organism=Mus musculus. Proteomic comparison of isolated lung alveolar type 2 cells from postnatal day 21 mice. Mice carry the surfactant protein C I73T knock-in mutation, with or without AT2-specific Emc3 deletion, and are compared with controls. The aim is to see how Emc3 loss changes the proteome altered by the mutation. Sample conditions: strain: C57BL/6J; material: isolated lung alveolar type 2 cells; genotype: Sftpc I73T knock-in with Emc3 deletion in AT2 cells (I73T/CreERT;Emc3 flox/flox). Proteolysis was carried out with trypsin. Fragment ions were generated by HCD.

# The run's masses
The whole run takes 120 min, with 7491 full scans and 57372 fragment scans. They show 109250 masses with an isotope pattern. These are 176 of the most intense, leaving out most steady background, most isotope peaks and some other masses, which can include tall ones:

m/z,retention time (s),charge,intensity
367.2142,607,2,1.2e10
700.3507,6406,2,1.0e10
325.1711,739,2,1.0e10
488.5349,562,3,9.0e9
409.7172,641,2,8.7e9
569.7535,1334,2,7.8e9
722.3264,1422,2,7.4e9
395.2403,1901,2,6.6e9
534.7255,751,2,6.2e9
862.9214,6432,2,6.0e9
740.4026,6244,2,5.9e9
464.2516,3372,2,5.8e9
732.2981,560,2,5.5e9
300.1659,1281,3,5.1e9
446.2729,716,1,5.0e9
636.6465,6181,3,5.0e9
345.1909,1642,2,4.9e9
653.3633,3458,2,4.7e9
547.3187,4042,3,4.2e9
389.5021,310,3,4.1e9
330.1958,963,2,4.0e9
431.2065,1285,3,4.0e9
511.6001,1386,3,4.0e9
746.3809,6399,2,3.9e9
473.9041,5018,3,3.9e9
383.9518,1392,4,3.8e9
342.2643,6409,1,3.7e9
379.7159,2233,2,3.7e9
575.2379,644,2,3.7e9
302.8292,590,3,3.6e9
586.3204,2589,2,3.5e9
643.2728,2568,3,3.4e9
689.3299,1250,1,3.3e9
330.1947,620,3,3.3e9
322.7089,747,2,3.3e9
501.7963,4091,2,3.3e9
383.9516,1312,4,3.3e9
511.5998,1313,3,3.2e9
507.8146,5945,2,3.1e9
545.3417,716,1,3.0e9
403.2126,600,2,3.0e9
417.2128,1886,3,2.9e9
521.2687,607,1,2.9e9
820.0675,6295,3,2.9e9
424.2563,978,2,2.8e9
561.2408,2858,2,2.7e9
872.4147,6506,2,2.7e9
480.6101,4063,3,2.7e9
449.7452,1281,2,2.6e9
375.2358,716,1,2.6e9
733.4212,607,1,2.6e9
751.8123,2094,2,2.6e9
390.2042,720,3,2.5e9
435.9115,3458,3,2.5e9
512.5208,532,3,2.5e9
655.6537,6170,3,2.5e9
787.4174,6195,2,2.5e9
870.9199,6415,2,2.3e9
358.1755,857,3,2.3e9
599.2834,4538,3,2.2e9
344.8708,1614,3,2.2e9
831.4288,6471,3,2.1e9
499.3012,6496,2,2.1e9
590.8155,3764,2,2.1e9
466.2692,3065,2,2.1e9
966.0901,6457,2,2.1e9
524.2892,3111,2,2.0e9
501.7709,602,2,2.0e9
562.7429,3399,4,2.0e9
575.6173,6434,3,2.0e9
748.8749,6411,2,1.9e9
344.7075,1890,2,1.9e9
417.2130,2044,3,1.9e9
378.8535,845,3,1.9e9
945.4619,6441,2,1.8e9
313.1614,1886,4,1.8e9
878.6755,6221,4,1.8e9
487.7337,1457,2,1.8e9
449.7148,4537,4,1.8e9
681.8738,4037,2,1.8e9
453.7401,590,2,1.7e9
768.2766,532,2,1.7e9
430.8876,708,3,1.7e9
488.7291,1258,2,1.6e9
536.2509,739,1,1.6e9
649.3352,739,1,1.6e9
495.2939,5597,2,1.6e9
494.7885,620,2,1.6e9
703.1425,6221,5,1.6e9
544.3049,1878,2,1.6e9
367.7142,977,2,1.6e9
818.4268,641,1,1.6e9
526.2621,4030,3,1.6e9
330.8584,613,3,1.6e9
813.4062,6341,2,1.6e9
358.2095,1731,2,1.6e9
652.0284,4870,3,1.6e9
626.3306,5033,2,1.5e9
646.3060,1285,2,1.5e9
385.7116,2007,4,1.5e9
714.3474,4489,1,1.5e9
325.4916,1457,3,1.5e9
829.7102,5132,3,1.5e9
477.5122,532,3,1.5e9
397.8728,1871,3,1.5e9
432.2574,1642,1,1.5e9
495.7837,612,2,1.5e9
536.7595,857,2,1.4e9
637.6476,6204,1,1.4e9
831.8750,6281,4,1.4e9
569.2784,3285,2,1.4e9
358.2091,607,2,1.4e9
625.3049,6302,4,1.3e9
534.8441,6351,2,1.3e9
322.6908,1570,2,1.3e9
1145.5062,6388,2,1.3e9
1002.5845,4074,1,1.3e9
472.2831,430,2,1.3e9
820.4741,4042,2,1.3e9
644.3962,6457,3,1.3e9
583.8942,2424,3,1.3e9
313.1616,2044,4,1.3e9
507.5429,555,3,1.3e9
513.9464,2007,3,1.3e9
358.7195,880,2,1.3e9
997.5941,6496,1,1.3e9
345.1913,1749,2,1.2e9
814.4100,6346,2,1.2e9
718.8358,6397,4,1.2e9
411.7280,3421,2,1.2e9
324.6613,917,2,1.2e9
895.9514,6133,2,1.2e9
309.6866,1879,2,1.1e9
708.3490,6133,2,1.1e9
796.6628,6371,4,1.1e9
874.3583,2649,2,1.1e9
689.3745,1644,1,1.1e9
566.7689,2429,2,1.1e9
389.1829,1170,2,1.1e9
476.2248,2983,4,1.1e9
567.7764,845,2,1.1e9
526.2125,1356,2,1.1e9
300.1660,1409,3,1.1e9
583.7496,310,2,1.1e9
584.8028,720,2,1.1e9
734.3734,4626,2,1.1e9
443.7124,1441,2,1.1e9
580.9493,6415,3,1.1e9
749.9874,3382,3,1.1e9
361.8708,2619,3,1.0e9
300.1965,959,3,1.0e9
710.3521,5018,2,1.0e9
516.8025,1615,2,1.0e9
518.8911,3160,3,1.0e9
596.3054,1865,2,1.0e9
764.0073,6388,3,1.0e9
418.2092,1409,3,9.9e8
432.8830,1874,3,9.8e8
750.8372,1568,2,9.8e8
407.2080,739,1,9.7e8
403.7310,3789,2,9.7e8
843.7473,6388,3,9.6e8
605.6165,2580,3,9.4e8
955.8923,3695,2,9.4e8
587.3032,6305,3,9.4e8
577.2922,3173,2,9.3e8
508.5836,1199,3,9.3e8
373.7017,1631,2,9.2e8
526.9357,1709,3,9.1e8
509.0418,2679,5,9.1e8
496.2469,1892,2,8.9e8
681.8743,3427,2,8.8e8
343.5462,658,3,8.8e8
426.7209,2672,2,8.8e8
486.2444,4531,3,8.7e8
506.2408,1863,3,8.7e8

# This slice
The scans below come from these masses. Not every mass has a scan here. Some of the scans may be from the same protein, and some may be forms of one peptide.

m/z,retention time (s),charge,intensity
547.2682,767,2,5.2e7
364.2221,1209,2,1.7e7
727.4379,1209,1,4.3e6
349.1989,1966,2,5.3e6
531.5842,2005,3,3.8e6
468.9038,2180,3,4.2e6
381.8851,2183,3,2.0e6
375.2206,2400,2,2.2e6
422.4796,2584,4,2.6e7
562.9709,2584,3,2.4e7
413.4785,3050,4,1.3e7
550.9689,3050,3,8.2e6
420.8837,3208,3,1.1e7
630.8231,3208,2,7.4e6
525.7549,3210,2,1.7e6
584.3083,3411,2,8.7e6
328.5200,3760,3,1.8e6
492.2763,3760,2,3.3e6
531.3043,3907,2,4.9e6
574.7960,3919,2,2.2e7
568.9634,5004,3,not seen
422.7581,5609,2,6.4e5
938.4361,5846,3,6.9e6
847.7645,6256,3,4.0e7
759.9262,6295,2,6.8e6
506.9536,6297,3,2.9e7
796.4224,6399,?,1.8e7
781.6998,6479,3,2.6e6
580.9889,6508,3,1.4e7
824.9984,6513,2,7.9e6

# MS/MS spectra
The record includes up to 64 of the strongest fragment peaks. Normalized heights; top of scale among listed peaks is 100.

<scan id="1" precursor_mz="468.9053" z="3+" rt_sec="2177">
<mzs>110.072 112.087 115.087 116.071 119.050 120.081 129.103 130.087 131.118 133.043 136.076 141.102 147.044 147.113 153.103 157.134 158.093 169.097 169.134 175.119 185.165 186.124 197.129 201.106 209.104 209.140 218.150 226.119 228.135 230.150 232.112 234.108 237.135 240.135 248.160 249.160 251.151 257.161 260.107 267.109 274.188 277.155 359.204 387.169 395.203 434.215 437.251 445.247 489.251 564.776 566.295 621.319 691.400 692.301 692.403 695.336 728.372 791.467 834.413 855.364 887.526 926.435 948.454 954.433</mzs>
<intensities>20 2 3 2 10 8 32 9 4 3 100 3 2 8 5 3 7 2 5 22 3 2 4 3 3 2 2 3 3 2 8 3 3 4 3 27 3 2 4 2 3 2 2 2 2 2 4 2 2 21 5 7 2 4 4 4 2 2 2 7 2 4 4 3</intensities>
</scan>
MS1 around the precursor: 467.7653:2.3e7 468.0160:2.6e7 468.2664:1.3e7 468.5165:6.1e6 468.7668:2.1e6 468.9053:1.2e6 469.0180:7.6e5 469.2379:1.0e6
Likeliest peptide: YIYNREEYVR
Match probability: 0.99
From: H-2 class II histocompatibility antigen, A beta chain (H2-Ab1, P14483) (or a close relative)
Peak assignments: imm(Y) (136.076), a(2) (249.160), y(1) (175.119), y(8)^2+ (564.776), y(1)-NH3 (158.093), y(9)^2+ (621.319), y(4) (566.295), y(7)-NH3 (948.454), y(3) (437.251), y(5) (695.336), y(2) (274.188), internal YNR (434.215), y(2)-NH3 (257.161), y(6)-NH3 (834.413), imm(R-NH3) (112.087), b(2) (277.155)

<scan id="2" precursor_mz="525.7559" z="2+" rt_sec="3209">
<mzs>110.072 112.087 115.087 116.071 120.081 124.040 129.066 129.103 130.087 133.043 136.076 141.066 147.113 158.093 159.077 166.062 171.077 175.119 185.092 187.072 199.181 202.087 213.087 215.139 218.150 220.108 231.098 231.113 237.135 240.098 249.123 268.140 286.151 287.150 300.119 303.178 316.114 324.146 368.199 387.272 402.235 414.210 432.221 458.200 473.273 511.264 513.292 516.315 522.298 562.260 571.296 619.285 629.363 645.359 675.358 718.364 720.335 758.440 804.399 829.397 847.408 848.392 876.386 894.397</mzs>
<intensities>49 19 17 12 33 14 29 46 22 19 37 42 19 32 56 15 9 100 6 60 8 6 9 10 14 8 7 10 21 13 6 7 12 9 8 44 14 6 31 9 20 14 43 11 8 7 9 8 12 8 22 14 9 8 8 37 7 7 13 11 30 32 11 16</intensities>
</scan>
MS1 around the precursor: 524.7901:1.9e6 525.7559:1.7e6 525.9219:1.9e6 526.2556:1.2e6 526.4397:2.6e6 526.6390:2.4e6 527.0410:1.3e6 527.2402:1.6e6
Likeliest peptide: GEEFREGAR
Match probability: 0.98
From: Apolipoprotein A-I (APOA1, P15497, Bos taurus), a common contaminant
Peak assignments: y(1) (175.119), b(2) (187.072), a(2) (159.077), y(3) (303.178), y(4) (432.221), y(6)-NH3 (718.364), imm(F) (120.081), y(1)-NH3 (158.093), a(8) (848.392), y(6)^2+ (368.199), y(7)-NH3 (847.408), internal GA (129.066), y(5)-NH3 (571.296), imm(R-NH3) (112.087), b(3) (316.114), y(4)-H2O (414.210), b(5) (619.285), y(3)-NH3 (286.151), b(8) (876.386), internal EEFR (562.260)

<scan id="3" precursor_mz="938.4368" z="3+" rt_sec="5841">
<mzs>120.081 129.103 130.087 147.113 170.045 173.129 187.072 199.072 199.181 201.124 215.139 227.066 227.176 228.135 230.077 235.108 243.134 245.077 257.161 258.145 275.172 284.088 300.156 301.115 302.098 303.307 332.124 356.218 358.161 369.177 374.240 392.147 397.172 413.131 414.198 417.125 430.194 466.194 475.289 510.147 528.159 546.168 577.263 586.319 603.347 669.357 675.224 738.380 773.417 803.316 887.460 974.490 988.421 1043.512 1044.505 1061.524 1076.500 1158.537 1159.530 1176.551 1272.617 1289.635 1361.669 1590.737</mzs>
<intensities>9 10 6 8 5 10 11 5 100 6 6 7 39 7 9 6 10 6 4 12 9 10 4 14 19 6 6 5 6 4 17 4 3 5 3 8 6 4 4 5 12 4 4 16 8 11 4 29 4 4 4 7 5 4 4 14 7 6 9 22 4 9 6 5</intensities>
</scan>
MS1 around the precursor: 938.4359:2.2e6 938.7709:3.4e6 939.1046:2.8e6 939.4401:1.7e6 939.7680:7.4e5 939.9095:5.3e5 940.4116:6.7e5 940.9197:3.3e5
Likeliest peptide: LLEDGE[+57.0215]DFSLNDALDSSNSMQTVQK
Match probability: 0.15
Alternative assignments: LLEDGED[+57.0215]FSLNDALDSSNSMQTVQK - 0.05; LLED[+57.0215]GEDFSLNDALDSSNSMQTVQK - 0.05
These differ only in where the modification sits.
From: Keratin, type I cytoskeletal 18 (Krt18, P05784) (or a close relative), if the peptide is right
Peak assignments (first sequence): a(2) (199.181), b(2) (227.176), b(10) (1176.551), internal E[+57.0215]D (302.098), y(3) (374.240), y(5)-NH3 (586.319), internal NDA (301.115), y(2)-NH3 (258.145), internal DA (187.072), internal SL-CO (173.129), internal E[+57.0215]D-H2O (284.088), y(1)-H2O (129.103), internal LE (243.134), y(2) (275.172), internal ND (230.077), imm(F) (120.081), y(1) (147.113), y(5) (603.347), internal LN (228.135), internal ED-H2O (227.066), b(10)-H2O (1158.537), internal SLND (430.194), internal ED (245.077), internal FS (235.108), y(1)-NH3 (130.087), internal LED (358.161), internal SL (201.124), internal LE-CO (215.139), b(3) (356.218), y(4) (475.289), internal DAL (300.156), y(2)-H2O (257.161), internal LNDA (414.198)

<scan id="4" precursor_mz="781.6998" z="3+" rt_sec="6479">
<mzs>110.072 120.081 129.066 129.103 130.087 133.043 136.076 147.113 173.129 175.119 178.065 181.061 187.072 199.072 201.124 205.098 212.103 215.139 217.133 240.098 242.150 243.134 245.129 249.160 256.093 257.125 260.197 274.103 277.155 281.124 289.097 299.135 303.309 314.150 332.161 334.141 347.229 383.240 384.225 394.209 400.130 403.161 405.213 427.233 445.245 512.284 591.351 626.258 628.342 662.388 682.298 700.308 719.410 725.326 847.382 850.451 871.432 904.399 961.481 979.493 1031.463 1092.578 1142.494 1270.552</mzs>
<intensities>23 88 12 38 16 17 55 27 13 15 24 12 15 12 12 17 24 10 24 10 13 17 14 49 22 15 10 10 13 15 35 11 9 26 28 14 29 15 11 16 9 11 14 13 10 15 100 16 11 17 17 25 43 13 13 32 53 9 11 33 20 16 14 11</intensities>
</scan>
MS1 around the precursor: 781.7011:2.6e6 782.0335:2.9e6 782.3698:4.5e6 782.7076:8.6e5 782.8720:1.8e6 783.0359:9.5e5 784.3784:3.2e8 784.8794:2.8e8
Likeliest peptide: C[+57.0215]QPNSIFGESMIEMGAPFSLK
Match probability: 0.99
From: Prostaglandin G/H synthase 1 (Ptgs1, P22437)
Peak assignments: y(5) (591.351), imm(F) (120.081), y(7) (719.410), y(1)-H2O (129.103), b(2) (289.097), y(9) (979.493), y(8) (850.451), y(3) (347.229), internal PFS (332.161), y(1) (147.113), internal PFS-H2O (314.150), b(6) (700.308), internal GES-H2O (256.093), a(1) (133.043), y(6) (662.388), b(6)-H2O (682.298), y(10) (1092.578), y(1)-NH3 (130.087), internal PNS-H2O (281.124), internal FGE (334.141), internal SIFG (405.213), b(7) (847.382), internal PNS (299.135), y(9)-H2O (961.481), internal PFSL (445.245), internal GES (274.103), y(2) (260.197), b(8) (904.399)

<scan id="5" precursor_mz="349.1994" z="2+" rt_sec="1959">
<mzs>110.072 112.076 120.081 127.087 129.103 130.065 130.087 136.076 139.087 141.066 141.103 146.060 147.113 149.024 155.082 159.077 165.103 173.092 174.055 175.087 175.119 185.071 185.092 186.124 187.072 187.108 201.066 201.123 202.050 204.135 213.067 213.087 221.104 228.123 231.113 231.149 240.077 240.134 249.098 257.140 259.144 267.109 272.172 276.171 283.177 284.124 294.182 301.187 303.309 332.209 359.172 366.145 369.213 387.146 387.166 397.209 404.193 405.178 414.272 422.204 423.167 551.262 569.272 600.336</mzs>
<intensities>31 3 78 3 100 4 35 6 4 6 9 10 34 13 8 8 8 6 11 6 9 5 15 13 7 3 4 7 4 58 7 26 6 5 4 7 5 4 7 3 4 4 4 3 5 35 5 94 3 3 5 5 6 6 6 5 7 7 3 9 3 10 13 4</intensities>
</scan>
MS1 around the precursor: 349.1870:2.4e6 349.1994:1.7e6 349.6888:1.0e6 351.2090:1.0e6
Likeliest peptide: DPAPLGK
Match probability: 0.60
Alternative assignments: DPALPGK - 0.15
These differ by one swap of neighbours.
From: Small integral membrane protein 36 (Smim36, A0A1B0GRQ0), if the peptide is right
Peak assignments (first sequence): y(1)-H2O (129.103), y(2) (204.135), b(3) (284.124), y(1)-NH3 (130.087), y(1) (147.113), b(2) (213.087), a(2) (185.092), y(2)-H2O (186.124), y(4) (414.272), y(2)-NH3 (187.108)

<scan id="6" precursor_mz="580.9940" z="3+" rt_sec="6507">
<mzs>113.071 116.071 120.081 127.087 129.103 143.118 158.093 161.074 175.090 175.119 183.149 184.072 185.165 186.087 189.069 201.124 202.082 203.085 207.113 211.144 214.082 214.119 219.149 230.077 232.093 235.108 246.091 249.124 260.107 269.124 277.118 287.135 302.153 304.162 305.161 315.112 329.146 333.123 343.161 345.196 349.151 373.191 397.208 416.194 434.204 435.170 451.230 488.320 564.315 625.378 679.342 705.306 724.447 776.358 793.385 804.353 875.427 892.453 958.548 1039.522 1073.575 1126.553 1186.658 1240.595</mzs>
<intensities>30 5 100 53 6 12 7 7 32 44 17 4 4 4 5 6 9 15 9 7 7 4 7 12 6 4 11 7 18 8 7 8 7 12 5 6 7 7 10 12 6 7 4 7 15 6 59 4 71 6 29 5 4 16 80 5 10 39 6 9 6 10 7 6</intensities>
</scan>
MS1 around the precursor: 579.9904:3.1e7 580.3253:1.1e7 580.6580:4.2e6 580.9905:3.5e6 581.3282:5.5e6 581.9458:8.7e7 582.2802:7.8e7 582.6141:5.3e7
Likeliest peptide: SGSIPILDSFVHTVLR
Match probability: 0.99
From: BPI fold-containing family B member 1 (Bpifb1, Q61114)
Peak assignments: imm(F) (120.081), y(1) (175.119), y(1)-NH3 (158.093), b(3)-H2O (214.082), y(10) (1186.658), y(8) (958.548), y(9) (1073.575), y(5) (625.378), b(3) (232.093), y(4) (488.320), y(6) (724.447)

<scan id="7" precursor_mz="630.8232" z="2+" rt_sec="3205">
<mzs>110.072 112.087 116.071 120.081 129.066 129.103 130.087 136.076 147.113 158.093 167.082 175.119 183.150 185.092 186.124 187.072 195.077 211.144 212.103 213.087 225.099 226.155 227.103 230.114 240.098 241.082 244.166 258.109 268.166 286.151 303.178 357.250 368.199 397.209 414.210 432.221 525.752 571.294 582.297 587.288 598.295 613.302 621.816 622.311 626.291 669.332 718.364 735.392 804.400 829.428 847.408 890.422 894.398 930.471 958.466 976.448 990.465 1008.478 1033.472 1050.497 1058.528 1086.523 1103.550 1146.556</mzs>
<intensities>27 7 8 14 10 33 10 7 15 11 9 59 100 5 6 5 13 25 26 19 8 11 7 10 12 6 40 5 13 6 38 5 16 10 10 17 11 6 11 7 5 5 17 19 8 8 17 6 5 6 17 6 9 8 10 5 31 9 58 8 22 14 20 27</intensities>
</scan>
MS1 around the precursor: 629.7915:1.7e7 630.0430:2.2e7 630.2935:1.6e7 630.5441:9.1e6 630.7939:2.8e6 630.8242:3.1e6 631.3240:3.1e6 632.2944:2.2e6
Relative to scan 2, this peptide measures about 210.13 Da heavier. Shared peaks include that scan's y(1), y(3), y(4) and y(6)^2+. Moved by the same mass: scan 2's b(2) to 397.209 (b(4) here), b(5) to 829.428 (b(7) here), b(8) to 1086.523 (b(10) here).
Likeliest peptide: PLGEEFREGAR
Match probability: 0.99
From: Apolipoprotein A-I (APOA1, P15497, Bos taurus), a common contaminant
Peak assignments: a(2) (183.150), y(1) (175.119), y(9)-NH3 (1033.472), y(3) (303.178), y(10)-NH3 (1146.556), b(2) (211.144), a(10) (1058.528), prec-NH3^2+ (622.311), y(7)-NH3 (847.408), y(4) (432.221), y(6)-NH3 (718.364), prec-H2O^2+ (621.816), y(6)^2+ (368.199), b(10) (1086.523), imm(F) (120.081), b(3) (268.166), internal EGA-H2O (240.098), y(10)^2+ (582.297), y(9)^2+ (525.752), y(1)-NH3 (158.093), b(4) (397.209), internal GA (129.066), b(8) (958.466), y(4)-H2O (414.210), a(8) (930.471), y(9) (1050.497), imm(R-NH3) (112.087), b(7) (829.428), y(3)-NH3 (286.151), y(5)-NH3 (571.294), y(6) (735.392), internal EGA (258.109), y(8)-NH3 (976.448), internal GE (187.072)

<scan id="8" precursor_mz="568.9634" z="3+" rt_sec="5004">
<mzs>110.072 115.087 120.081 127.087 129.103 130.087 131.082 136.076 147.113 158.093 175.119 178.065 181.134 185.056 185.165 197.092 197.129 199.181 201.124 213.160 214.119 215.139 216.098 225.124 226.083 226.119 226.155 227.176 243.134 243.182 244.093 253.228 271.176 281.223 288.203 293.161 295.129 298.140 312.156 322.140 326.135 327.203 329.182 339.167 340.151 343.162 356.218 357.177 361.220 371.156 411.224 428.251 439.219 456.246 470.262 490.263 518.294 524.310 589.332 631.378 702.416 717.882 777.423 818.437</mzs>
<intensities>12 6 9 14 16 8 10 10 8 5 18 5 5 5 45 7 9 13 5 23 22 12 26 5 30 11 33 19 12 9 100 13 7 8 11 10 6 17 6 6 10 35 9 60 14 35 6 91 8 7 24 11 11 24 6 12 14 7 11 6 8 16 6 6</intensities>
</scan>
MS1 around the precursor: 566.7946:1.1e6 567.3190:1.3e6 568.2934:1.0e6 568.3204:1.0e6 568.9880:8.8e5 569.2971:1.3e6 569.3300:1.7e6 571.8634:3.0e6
Likeliest peptide: SAEIRDAETTLTELR
Match probability: 0.90
From: Keratin, type I cytoskeletal 18 (Krt18, P05784) (or a close relative)
Peak assignments: y(1) (175.119), y(4) (518.294), y(2) (288.203), a(2) (131.082), y(2)-NH3 (271.176), y(5) (631.378), y(1)-NH3 (158.093)

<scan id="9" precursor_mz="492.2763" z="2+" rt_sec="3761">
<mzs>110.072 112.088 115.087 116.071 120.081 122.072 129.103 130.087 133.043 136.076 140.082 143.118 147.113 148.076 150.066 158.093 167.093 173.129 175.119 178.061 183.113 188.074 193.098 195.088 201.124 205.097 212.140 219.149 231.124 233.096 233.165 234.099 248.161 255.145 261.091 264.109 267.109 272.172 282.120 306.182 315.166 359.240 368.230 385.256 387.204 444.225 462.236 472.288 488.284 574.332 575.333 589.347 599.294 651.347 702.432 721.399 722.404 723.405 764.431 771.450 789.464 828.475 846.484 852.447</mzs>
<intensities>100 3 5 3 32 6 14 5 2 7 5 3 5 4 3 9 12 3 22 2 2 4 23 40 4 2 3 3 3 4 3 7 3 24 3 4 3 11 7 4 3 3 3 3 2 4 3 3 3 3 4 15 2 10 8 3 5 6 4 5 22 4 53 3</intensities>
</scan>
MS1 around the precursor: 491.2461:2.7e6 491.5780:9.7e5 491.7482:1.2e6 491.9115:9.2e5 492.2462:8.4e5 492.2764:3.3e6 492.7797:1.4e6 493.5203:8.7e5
Likeliest peptide: HGSLGFLPR
Match probability: 0.99
From: Large ribosomal subunit protein uL3 (Rpl3, P27659)
Peak assignments: imm(H) (110.072), y(8) (846.484), b(2) (195.088), imm(F) (120.081), y(2)-NH3 (255.145), y(1) (175.119), y(7) (789.464), y(5) (589.347), a(2) (167.093), y(2) (272.172), y(1)-NH3 (158.093), y(6) (702.432), b(3) (282.120), y(7)-H2O (771.450), y(8)-H2O (828.475), internal SL (201.124), b(3)-H2O (264.109), internal SL-CO (173.129), y(3) (385.256), y(3)-NH3 (368.230), internal GSLG (315.166), imm(R-NH3) (112.088), b(6) (599.294), internal SL-H2O (183.113), internal GF (205.097)

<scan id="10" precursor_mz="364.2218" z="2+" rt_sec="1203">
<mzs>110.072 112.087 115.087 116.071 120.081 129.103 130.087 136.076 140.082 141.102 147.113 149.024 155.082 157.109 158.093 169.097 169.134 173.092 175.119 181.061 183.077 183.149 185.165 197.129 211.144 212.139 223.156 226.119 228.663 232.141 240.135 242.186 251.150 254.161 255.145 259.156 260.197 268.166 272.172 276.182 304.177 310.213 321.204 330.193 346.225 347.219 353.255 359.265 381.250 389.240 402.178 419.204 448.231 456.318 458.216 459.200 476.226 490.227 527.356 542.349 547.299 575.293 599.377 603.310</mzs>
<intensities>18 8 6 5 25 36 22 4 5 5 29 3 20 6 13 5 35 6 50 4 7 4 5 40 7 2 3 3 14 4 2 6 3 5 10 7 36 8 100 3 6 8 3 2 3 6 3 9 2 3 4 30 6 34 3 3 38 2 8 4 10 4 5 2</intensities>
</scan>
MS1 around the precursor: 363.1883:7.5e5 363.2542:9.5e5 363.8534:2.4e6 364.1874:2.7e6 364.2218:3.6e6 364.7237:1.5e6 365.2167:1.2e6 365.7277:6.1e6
Likeliest peptide: EAAPVIK
Match probability: 0.98
From: ATP-dependent (S)-NAD(P)H-hydrate dehydratase (Naxd, Q9CZ42)
Peak assignments: y(2) (260.197), y(1)-H2O (129.103), y(4) (456.318), y(1) (147.113), y(1)-NH3 (130.087), y(4)^2+ (228.663), y(3) (359.265), internal PVI (310.213), internal APV (268.166), y(5) (527.356), b(2)-H2O (183.077), a(2) (173.092), y(2)-H2O (242.186), internal APVI (381.250), internal AAP (240.135)

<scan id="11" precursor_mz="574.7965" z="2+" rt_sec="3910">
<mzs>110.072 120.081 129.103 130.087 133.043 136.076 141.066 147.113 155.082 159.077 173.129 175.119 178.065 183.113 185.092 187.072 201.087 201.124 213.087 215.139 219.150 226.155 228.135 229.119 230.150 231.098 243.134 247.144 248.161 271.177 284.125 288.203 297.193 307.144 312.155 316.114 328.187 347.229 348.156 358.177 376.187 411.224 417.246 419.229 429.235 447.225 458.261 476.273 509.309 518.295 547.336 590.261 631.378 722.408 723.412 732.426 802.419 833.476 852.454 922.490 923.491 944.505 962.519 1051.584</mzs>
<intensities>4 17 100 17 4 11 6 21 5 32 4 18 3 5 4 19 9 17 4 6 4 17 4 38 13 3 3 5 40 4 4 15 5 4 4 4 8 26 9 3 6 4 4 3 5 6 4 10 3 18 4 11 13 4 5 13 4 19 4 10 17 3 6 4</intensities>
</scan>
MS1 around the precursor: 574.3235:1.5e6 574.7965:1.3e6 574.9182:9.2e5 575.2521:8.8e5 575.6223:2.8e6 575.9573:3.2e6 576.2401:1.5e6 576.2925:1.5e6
Against scan 8, this peptide measures about 556.29 Da lighter. Shared peaks include that scan's y(1), y(2), y(4) and y(5).
Likeliest peptide: DAETTLTELR
Match probability: 0.99
From: Keratin, type I cytoskeletal 18 (Krt18, P05784) (or a close relative)
Peak assignments: a(2) (159.077), b(2) (187.072), y(7) (833.476), y(4) (518.295), y(1) (175.119), y(2) (288.203), y(5) (631.378), y(6) (732.426), y(8) (962.519), b(3) (316.114), y(3) (417.246), y(2)-NH3 (271.177), y(8)-H2O (944.505)

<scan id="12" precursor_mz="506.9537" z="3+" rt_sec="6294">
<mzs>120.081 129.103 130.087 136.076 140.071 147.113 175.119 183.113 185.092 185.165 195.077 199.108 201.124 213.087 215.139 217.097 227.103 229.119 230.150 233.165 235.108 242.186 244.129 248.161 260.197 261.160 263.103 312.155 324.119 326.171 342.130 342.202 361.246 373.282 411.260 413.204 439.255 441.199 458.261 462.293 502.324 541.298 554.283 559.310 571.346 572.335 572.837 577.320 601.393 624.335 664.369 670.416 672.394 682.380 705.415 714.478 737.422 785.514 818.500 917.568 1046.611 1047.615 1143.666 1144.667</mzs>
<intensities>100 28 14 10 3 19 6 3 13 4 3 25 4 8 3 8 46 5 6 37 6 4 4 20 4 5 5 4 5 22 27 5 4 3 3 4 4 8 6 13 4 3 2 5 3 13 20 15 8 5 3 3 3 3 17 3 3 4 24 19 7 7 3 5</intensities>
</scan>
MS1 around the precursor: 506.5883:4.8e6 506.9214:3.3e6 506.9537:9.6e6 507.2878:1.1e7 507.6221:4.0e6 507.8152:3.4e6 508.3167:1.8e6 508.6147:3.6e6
Likeliest peptide: LFDPEVLKDTLTK
Match probability: 0.99
From: BPI fold-containing family B member 1 (Bpifb1, Q61114)
Peak assignments: imm(F) (120.081), internal PE (227.103), a(2) (233.165), y(1)-H2O (129.103), internal DPE (342.130), internal PE-CO (199.108), y(7) (818.500), internal PEV (326.171), y(2) (248.161), y(8) (917.568), y(1) (147.113), y(6) (705.415), y(5) (577.320), y(1)-NH3 (130.087), y(4) (462.293), y(10)^2+ (572.335), internal DP-CO (185.092), internal DP (213.087), internal DPEV (441.199), y(9) M+1 (1047.615), y(9) (1046.611), y(2)-H2O (230.150), internal FD-CO (235.108), internal LKDT (458.261), y(5)-H2O (559.310), internal FD (263.103), internal DPE-H2O (324.119), internal EV (229.119), b(2) (261.160), internal EVL (342.202), internal PEVL (439.255), internal KD (244.129), internal LK (242.186), y(3) (361.246), internal EV-CO (201.124), internal PEVLKD (682.380), y(10) (1143.666), internal TL (215.139)
Likely also present: QTALVELLK, 2+, precursor 507.81. Ions: y(2) (260.197), y(3) (373.282), y(4) (502.324), y(5) (601.393), y(6) (714.478), y(7) (785.514)

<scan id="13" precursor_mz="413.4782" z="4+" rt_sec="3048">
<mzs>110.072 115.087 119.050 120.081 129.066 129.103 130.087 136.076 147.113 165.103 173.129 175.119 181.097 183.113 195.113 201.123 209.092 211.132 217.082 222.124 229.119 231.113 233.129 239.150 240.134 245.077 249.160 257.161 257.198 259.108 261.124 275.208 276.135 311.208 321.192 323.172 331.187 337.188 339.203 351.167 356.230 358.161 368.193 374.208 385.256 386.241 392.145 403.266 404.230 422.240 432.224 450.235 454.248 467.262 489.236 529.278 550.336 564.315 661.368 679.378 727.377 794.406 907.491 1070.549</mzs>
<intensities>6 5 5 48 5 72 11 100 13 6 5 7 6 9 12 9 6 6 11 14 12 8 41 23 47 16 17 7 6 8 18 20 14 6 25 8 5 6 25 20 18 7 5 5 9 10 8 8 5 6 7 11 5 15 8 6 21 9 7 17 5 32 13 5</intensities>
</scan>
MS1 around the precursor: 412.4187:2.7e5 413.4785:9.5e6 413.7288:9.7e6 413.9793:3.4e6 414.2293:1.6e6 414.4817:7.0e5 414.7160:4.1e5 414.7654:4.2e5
Likeliest peptide: QKVQPYLDEFQKK
Match probability: 0.99
From: Apolipoprotein A-I (APOA1, P15497, Bos taurus), a common contaminant
Peak assignments: imm(Y) (136.076), y(1)-H2O (129.103), b(2)-H2O^2+ (120.081), b(2)-NH3 (240.134), internal PY-CO (233.129), y(6) (794.406), b(3)-NH3 (339.203), b(2)-H2O (239.150), y(4) (550.336), y(2) (275.208), internal PY (261.124), b(3) (356.230), y(5) (679.378), internal DE (245.077), b(4)-NH3 (467.262), internal FQ (276.135), y(1) (147.113), y(7) (907.491), internal LD (229.119), y(1)-NH3 (130.087), internal DE-CO (217.082), y(3)-NH3 (386.241), y(3)-H2O (385.256), b(5)-NH3 (564.315), internal LD-CO (201.123), y(3) (403.266), internal PYLD (489.236), internal DEF (392.145), b(2) (257.161), y(5)-H2O (661.368), internal LDE (358.161), y(2)-H2O (257.198), y(8) (1070.549), y(5)-H2O^2+ (331.187), b(6)-NH3 (727.377), internal FQK (404.230), y(7)^2+ (454.248), internal PYL (374.208)

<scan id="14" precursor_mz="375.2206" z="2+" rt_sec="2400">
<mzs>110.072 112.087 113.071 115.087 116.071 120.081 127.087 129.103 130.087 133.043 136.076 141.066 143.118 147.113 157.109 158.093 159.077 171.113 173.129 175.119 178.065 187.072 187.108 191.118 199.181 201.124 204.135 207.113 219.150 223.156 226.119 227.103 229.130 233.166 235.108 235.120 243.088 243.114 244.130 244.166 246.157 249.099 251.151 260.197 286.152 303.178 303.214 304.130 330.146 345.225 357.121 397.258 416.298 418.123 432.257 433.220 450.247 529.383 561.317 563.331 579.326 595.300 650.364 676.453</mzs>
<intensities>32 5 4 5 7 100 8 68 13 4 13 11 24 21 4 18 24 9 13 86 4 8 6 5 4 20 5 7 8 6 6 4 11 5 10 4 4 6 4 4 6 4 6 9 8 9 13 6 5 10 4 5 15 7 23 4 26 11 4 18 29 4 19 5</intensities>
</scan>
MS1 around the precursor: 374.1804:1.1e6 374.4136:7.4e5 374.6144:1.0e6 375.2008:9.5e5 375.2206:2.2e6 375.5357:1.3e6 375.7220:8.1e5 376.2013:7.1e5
Likeliest peptide: VAFSVAR
Match probability: 0.95
From: Large ribosomal subunit protein uL3 (Rpl3, P27659)
Peak assignments: imm(F) (120.081), y(1) (175.119), y(5) (579.326), a(2) (143.118), y(4) (432.257), y(6) (650.364), y(1)-NH3 (158.093), y(2)-NH3 (229.130), y(3) (345.225), b(2) (171.113), y(2) (246.157), imm(R-NH3) (112.087), y(5)-H2O (561.317), y(1)-H2O (157.109)

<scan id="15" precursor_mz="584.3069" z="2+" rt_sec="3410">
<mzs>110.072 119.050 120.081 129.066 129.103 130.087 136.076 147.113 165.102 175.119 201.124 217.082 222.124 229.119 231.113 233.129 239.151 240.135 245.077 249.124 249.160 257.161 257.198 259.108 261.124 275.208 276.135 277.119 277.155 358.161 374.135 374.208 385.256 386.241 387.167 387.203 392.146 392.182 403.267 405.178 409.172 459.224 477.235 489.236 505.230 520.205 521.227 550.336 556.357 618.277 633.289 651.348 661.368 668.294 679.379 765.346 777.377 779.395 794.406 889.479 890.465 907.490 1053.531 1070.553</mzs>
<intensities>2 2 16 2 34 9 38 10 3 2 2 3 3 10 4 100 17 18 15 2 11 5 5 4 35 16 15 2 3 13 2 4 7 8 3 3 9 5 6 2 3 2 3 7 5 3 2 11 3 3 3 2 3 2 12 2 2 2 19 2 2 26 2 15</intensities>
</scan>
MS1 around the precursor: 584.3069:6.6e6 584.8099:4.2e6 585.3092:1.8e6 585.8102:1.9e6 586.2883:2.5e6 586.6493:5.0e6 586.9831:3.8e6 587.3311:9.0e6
Against scan 13, this peptide measures about 483.28 Da lighter. Recurring here: scan 13's y(1), y(2), y(3), y(4), y(5), y(6), y(7) and y(8).
Likeliest peptide: PYLDEFQKK
Match probability: 0.99
From: Apolipoprotein A-I (APOA1, P15497, Bos taurus), a common contaminant
Peak assignments: a(2) (233.129), imm(Y) (136.076), b(2) (261.124), y(1)-H2O (129.103), y(7) (907.490), y(6) (794.406), imm(F) (120.081), y(2) (275.208), internal FQ (276.135), y(8) (1070.553), internal DE (245.077), internal LDE (358.161), y(5) (679.379), y(4) (550.336), internal YL-CO (249.160), internal LD (229.119), y(1) (147.113), y(1)-NH3 (130.087), internal DEF (392.146), y(3)-NH3 (386.241), b(4) (489.236), y(3)-H2O (385.256), y(3) (403.267), internal LDEF (505.230), y(2)-H2O (257.198), internal YLD (392.182), internal QK (257.161), internal EF-H2O (259.108), b(3) (374.208), internal DEFQ (520.205), internal EFQ-H2O (387.167), y(5)-H2O (661.368), internal DE-CO (217.082), internal YL (277.155), b(5) (618.277), internal EFQ (405.178), internal EF (277.119), internal LD-CO (201.124), y(6)-NH3 (777.377), internal YLDE (521.227), internal EF-CO (249.124), internal DEF-H2O (374.135), y(8)-NH3 (1053.531), b(6) (765.346), y(7)-H2O (889.479), y(7)-NH3 (890.465)

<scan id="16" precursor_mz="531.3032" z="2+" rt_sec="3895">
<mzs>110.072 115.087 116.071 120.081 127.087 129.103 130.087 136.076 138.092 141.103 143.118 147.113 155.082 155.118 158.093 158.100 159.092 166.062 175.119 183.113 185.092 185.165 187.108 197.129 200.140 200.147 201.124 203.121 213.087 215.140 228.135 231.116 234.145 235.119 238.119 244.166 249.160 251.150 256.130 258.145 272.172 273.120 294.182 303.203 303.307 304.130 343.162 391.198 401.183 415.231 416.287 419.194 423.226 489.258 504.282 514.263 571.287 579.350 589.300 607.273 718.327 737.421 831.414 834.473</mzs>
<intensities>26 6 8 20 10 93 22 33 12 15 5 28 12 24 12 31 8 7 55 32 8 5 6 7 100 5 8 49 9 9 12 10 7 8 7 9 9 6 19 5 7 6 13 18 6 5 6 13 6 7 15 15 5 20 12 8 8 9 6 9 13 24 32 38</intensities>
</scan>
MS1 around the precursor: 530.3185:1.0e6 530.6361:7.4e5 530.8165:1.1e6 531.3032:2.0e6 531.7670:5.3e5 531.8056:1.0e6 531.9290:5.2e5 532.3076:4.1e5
Likeliest peptide: NLPGTYIGVK
Match probability: 0.99
From: Interleukin-33 (Il33, Q8BVZ5)
Peak assignments: a(2) (200.140), y(1)-H2O (129.103), y(8) (834.473), imm(Y) (136.076), y(1) (147.113), y(7) (737.421), y(1)-NH3 (130.087), internal PGT (256.130), y(3) (303.203), internal PGTY (419.194), y(4) (416.287), b(2) (228.135), y(5) (579.350), internal PGT-H2O (238.119), internal PGTYIG (589.300)

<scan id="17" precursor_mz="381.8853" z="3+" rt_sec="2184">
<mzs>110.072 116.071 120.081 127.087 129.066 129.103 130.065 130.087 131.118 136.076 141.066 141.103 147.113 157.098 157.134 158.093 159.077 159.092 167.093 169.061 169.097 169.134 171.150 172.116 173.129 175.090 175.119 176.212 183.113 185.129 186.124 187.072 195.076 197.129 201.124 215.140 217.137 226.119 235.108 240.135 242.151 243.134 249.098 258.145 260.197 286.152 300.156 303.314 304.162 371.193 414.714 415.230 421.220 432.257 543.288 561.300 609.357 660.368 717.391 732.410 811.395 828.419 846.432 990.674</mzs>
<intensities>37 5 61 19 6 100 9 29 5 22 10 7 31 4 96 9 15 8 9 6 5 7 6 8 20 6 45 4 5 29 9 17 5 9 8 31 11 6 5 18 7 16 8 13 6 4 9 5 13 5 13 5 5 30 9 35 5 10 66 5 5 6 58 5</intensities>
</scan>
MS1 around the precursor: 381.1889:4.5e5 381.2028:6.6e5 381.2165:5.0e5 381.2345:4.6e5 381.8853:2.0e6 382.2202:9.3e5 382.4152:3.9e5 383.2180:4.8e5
Likeliest peptide: LALEGVEKER
Match probability: 0.99
From: Microtubule-associated protein RP/EB family member 2 (Mapre2, Q8R001)
Peak assignments: a(2) (157.134), y(6) (717.391), y(7) (846.432), y(1) (175.119), y(4) (561.300), y(3) (432.257), b(2) (185.129), y(2) (304.162), y(7)-H2O^2+ (414.714), y(5) (660.368), internal LEG (300.156), y(4)-H2O (543.288), y(1)-NH3 (158.093), y(7)-H2O (828.419), y(3)-NH3 (415.230), internal ALEG (371.193), y(2)-H2O (286.152)

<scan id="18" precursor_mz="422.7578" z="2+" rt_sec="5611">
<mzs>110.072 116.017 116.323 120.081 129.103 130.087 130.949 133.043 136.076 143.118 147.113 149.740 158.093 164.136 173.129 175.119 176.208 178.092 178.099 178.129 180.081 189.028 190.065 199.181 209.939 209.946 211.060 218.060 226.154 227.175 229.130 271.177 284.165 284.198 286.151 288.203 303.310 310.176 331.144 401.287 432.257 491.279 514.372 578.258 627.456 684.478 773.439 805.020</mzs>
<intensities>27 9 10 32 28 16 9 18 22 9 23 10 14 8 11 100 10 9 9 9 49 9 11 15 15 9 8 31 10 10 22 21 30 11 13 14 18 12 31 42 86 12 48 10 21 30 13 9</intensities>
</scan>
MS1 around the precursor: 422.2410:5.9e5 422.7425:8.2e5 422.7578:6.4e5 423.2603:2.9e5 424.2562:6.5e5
Likeliest peptide: C[+57.0215]GLLLLR
Match probability: 0.99
From: Integrator complex subunit 5 (Ints5, Q8CHT3)
Peak assignments: y(1) (175.119), y(4) (514.372), y(3) (401.287), b(2) (218.060), b(3) (331.144), y(6) (684.478), y(5) (627.456), y(2)-NH3 (271.177), a(1) (133.043), y(2) (288.203), y(1)-NH3 (158.093), a(2) (190.065), internal GLL (284.198)

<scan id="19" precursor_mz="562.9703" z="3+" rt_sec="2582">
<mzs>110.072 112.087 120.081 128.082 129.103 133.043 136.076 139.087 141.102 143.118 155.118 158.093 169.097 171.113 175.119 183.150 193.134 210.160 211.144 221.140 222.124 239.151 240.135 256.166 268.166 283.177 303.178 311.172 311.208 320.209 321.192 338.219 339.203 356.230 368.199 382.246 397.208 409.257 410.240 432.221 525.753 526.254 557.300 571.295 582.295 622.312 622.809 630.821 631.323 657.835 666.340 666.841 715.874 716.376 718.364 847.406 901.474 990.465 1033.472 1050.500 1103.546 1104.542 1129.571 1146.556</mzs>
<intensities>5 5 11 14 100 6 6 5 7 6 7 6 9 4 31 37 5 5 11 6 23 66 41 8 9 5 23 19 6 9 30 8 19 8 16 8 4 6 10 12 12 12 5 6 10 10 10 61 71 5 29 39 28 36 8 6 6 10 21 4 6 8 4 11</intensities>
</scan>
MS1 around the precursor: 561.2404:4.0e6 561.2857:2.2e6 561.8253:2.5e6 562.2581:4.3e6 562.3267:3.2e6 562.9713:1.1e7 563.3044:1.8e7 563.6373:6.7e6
Compared with scan 7, this peptide measures about 426.26 Da heavier. Shared peaks include that scan's y(1), y(3), y(4), y(6)^2+, y(9), y(9)^2+ and y(10)^2+.
Likeliest peptide: QKVAPLGEEFREGAR
Match probability: 0.99
From: Apolipoprotein A-I (APOA1, P15497, Bos taurus), a common contaminant
Peak assignments: y(11)^2+ M+1 (631.323), b(2)-H2O (239.151), y(11)^2+ (630.821), b(2)-NH3 (240.135), y(12)^2+ M+1 (666.841), internal PL-CO (183.150), y(13)^2+ M+1 (716.376), y(1) (175.119), y(12)^2+ (666.340), y(13)^2+ (715.874), y(3) (303.178), y(9)-NH3 (1033.472), b(3)-NH3 (339.203), y(6)^2+ (368.199), internal PLGEE (526.254), y(9)^2+ (525.753), y(4) (432.221), internal PL (211.144), b(2)-H2O^2+ (120.081), y(10)-NH3 (1146.556), y(11)-NH3^2+ M+1 (622.809), y(10)^2+ (582.295), y(11)-NH3^2+ (622.312), b(4)-NH3 (410.240), internal VAP (268.166), internal AP (169.097), b(3) (356.230), y(6)-NH3 (718.364), b(3)-H2O (338.219), internal AP-CO (141.102), b(4)-H2O (409.257), y(1)-NH3 (158.093), internal VA-CO (143.118), y(5)-NH3 (571.295), y(7)-NH3 (847.406), prec-NH3^3+ (557.300), imm(R-NH3) (112.087), y(9) (1050.500), internal VA (171.113), internal PLGE (397.208)

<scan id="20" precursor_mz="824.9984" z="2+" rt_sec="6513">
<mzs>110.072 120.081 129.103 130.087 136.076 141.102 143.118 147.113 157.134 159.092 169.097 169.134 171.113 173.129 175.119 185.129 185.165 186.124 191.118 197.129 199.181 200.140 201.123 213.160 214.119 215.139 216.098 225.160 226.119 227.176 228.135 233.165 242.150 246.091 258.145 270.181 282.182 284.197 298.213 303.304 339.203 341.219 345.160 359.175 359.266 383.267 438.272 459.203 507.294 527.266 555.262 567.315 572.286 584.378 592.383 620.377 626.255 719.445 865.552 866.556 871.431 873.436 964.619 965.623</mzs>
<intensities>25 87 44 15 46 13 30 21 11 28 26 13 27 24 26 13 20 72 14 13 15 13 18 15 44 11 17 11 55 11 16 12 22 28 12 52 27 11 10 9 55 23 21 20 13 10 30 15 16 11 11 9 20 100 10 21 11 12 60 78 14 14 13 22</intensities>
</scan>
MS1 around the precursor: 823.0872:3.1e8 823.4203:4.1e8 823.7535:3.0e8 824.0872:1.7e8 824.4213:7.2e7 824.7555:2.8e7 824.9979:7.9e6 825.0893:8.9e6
Likeliest peptide: NVMNLLVPALPQIVK
Match probability: 0.99
From: BPI fold-containing family B member 1 (Bpifb1, Q61114)
Peak assignments: y(5) (584.378), a(2) (186.124), y(8) (865.552), internal LPQ (339.203), y(1)-H2O (129.103), b(2) (214.119), internal PQIV (438.272), internal PAL (282.182), internal NLL (341.219), internal PALPQI (620.377), y(1) (147.113), b(3) (345.160), b(5) (572.286), internal MNL (359.175), internal PALPQ (507.294), y(1)-NH3 (130.087), b(4) (459.203), y(9) (964.619), y(3) (359.266), b(5)-NH3 (555.262)

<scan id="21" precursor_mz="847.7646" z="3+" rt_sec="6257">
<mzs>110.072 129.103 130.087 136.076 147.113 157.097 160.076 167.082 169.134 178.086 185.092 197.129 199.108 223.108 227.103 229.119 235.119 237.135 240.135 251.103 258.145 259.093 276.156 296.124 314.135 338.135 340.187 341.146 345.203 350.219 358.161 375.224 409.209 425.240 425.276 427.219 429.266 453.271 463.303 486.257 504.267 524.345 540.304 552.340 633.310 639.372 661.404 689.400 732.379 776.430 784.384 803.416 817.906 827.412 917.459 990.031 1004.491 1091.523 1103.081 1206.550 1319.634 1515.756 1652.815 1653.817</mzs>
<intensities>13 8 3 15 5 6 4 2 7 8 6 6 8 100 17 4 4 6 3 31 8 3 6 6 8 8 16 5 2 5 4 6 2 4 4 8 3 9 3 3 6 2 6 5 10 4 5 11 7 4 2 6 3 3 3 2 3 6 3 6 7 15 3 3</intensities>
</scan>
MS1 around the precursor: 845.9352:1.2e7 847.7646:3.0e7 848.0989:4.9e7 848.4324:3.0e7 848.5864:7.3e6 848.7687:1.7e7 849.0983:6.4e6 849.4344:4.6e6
Likeliest peptide: SYSPELIVHPVLDSSNAVEEVEK
Match probability: 0.99
From: ATP-dependent (S)-NAD(P)H-hydrate dehydratase (Naxd, Q9CZ42)
Peak assignments: a(2) (223.108), b(2) (251.103), internal PE (227.103), internal PEL (340.187), imm(Y) (136.076), y(14) (1515.756), imm(H) (110.072), internal PELIVH (689.400), y(5) (633.310), internal PELI (453.271), y(1)-H2O (129.103), internal SPE (314.135), internal PE-CO (199.108), b(3) (338.135), y(2)-H2O (258.145), internal SPEL (427.219), y(6) (732.379), internal PV-CO (169.134), y(12) (1319.634), y(2) (276.156), y(10) (1091.523), y(4) (504.267), internal SPE-H2O (296.124), y(11) (1206.550), internal VH (237.135), y(3) (375.224), internal SP (185.092), internal SP-CO (157.097), internal PV (197.129), y(7) (803.416), internal PELIV (552.340), y(1) (147.113), internal IVH (350.219), internal PVLD (425.240), internal LD (229.119), internal VEE (358.161), internal HP (235.119), y(15)-H2O^2+ (817.906), y(1)-NH3 (130.087), y(8) (917.459), y(15) M+1 (1653.817), y(9) (1004.491), internal EE (259.093), internal LIVH (463.303), y(15) (1652.815), y(4)-H2O (486.257), internal SP-H2O (167.082)

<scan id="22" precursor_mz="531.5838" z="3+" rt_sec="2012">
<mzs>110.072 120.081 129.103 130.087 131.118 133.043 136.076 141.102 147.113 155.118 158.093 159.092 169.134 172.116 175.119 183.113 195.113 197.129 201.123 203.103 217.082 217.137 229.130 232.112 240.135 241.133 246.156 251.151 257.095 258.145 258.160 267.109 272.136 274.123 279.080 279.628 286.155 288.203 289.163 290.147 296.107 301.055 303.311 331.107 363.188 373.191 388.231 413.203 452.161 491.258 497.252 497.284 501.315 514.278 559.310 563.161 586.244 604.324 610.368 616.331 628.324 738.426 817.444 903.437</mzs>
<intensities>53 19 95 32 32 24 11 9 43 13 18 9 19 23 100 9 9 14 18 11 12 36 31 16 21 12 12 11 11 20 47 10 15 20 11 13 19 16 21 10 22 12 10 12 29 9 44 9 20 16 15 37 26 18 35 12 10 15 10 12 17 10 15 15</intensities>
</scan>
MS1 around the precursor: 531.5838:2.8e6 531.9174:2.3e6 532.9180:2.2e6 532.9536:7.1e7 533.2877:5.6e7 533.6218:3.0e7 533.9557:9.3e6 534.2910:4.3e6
Likeliest peptide: unidentified

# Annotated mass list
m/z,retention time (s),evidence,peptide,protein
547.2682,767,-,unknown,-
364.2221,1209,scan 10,EAAPVIK,Naxd
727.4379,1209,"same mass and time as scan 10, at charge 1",EAAPVIK,Naxd
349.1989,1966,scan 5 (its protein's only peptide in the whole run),DPAPLGK (uncertain),"Smim36, if the peptide is right (rests on one peptide)"
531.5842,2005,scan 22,unknown,-
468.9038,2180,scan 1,YIYNREEYVR,H2-Ab1 (or a close relative)
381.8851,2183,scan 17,LALEGVEKER,Mapre2
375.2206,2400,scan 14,VAFSVAR,Rpl3
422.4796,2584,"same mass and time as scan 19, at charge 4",QKVAPLGEEFREGAR,"APOA1 of Bos taurus, a contaminant"
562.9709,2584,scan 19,QKVAPLGEEFREGAR,"APOA1 of Bos taurus, a contaminant"
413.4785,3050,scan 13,QKVQPYLDEFQKK,"APOA1 of Bos taurus, a contaminant"
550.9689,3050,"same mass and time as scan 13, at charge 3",QKVQPYLDEFQKK,"APOA1 of Bos taurus, a contaminant"
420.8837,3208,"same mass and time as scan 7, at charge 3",PLGEEFREGAR,"APOA1 of Bos taurus, a contaminant"
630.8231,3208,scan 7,PLGEEFREGAR,"APOA1 of Bos taurus, a contaminant"
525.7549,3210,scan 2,GEEFREGAR,"APOA1 of Bos taurus, a contaminant"
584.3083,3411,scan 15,PYLDEFQKK,"APOA1 of Bos taurus, a contaminant"
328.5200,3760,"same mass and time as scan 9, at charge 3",HGSLGFLPR,Rpl3
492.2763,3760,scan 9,HGSLGFLPR,Rpl3
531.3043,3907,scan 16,NLPGTYIGVK,Il33
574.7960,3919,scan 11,DAETTLTELR,Krt18 (or a close relative)
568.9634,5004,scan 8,SAEIRDAETTLTELR,Krt18 (or a close relative)
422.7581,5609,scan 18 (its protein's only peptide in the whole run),C[+57.0215]GLLLLR,Ints5 (rests on one peptide)
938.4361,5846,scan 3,LLEDGE[+57.0215]DFSLNDALDSSNSMQTVQK (only a guess),"Krt18 (or a close relative), if the peptide is right"
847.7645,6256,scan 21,SYSPELIVHPVLDSSNAVEEVEK,Naxd
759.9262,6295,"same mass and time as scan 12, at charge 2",LFDPEVLKDTLTK,Bpifb1
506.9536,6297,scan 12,LFDPEVLKDTLTK,Bpifb1
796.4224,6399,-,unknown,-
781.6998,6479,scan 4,C[+57.0215]QPNSIFGESMIEMGAPFSLK,Ptgs1
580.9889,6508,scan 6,SGSIPILDSFVHTVLR,Bpifb1
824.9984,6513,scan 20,NVMNLLVPALPQIVK,Bpifb1

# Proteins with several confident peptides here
- Scans 2, 7, 13, 15 and 19: 5 peptides of Apolipoprotein A-I (APOA1, P15497, Bos taurus), a common contaminant. These scans cover residues 118-130 and 140-154 of its 265 residues.
- Scans 6, 12 and 20: 3 peptides of BPI fold-containing family B member 1 (Bpifb1, Q61114). These scans cover residues 66-81, 182-196 and 415-427 of its 474 residues.
- Scans 8 and 11: 2 peptides of Keratin, type I cytoskeletal 18 (Krt18, P05784). These scans cover residues 279-293 of its 423 residues. Scan 3 may belong here too.
- Scans 9 and 14: 2 peptides of Large ribosomal subunit protein uL3 (Rpl3, P27659). These scans cover residues 11-19 and 262-268 of its 403 residues.
- Scans 10 and 21: 2 peptides of ATP-dependent (S)-NAD(P)H-hydrate dehydratase (Naxd, Q9CZ42). These scans cover residues 107-136 of its 343 residues.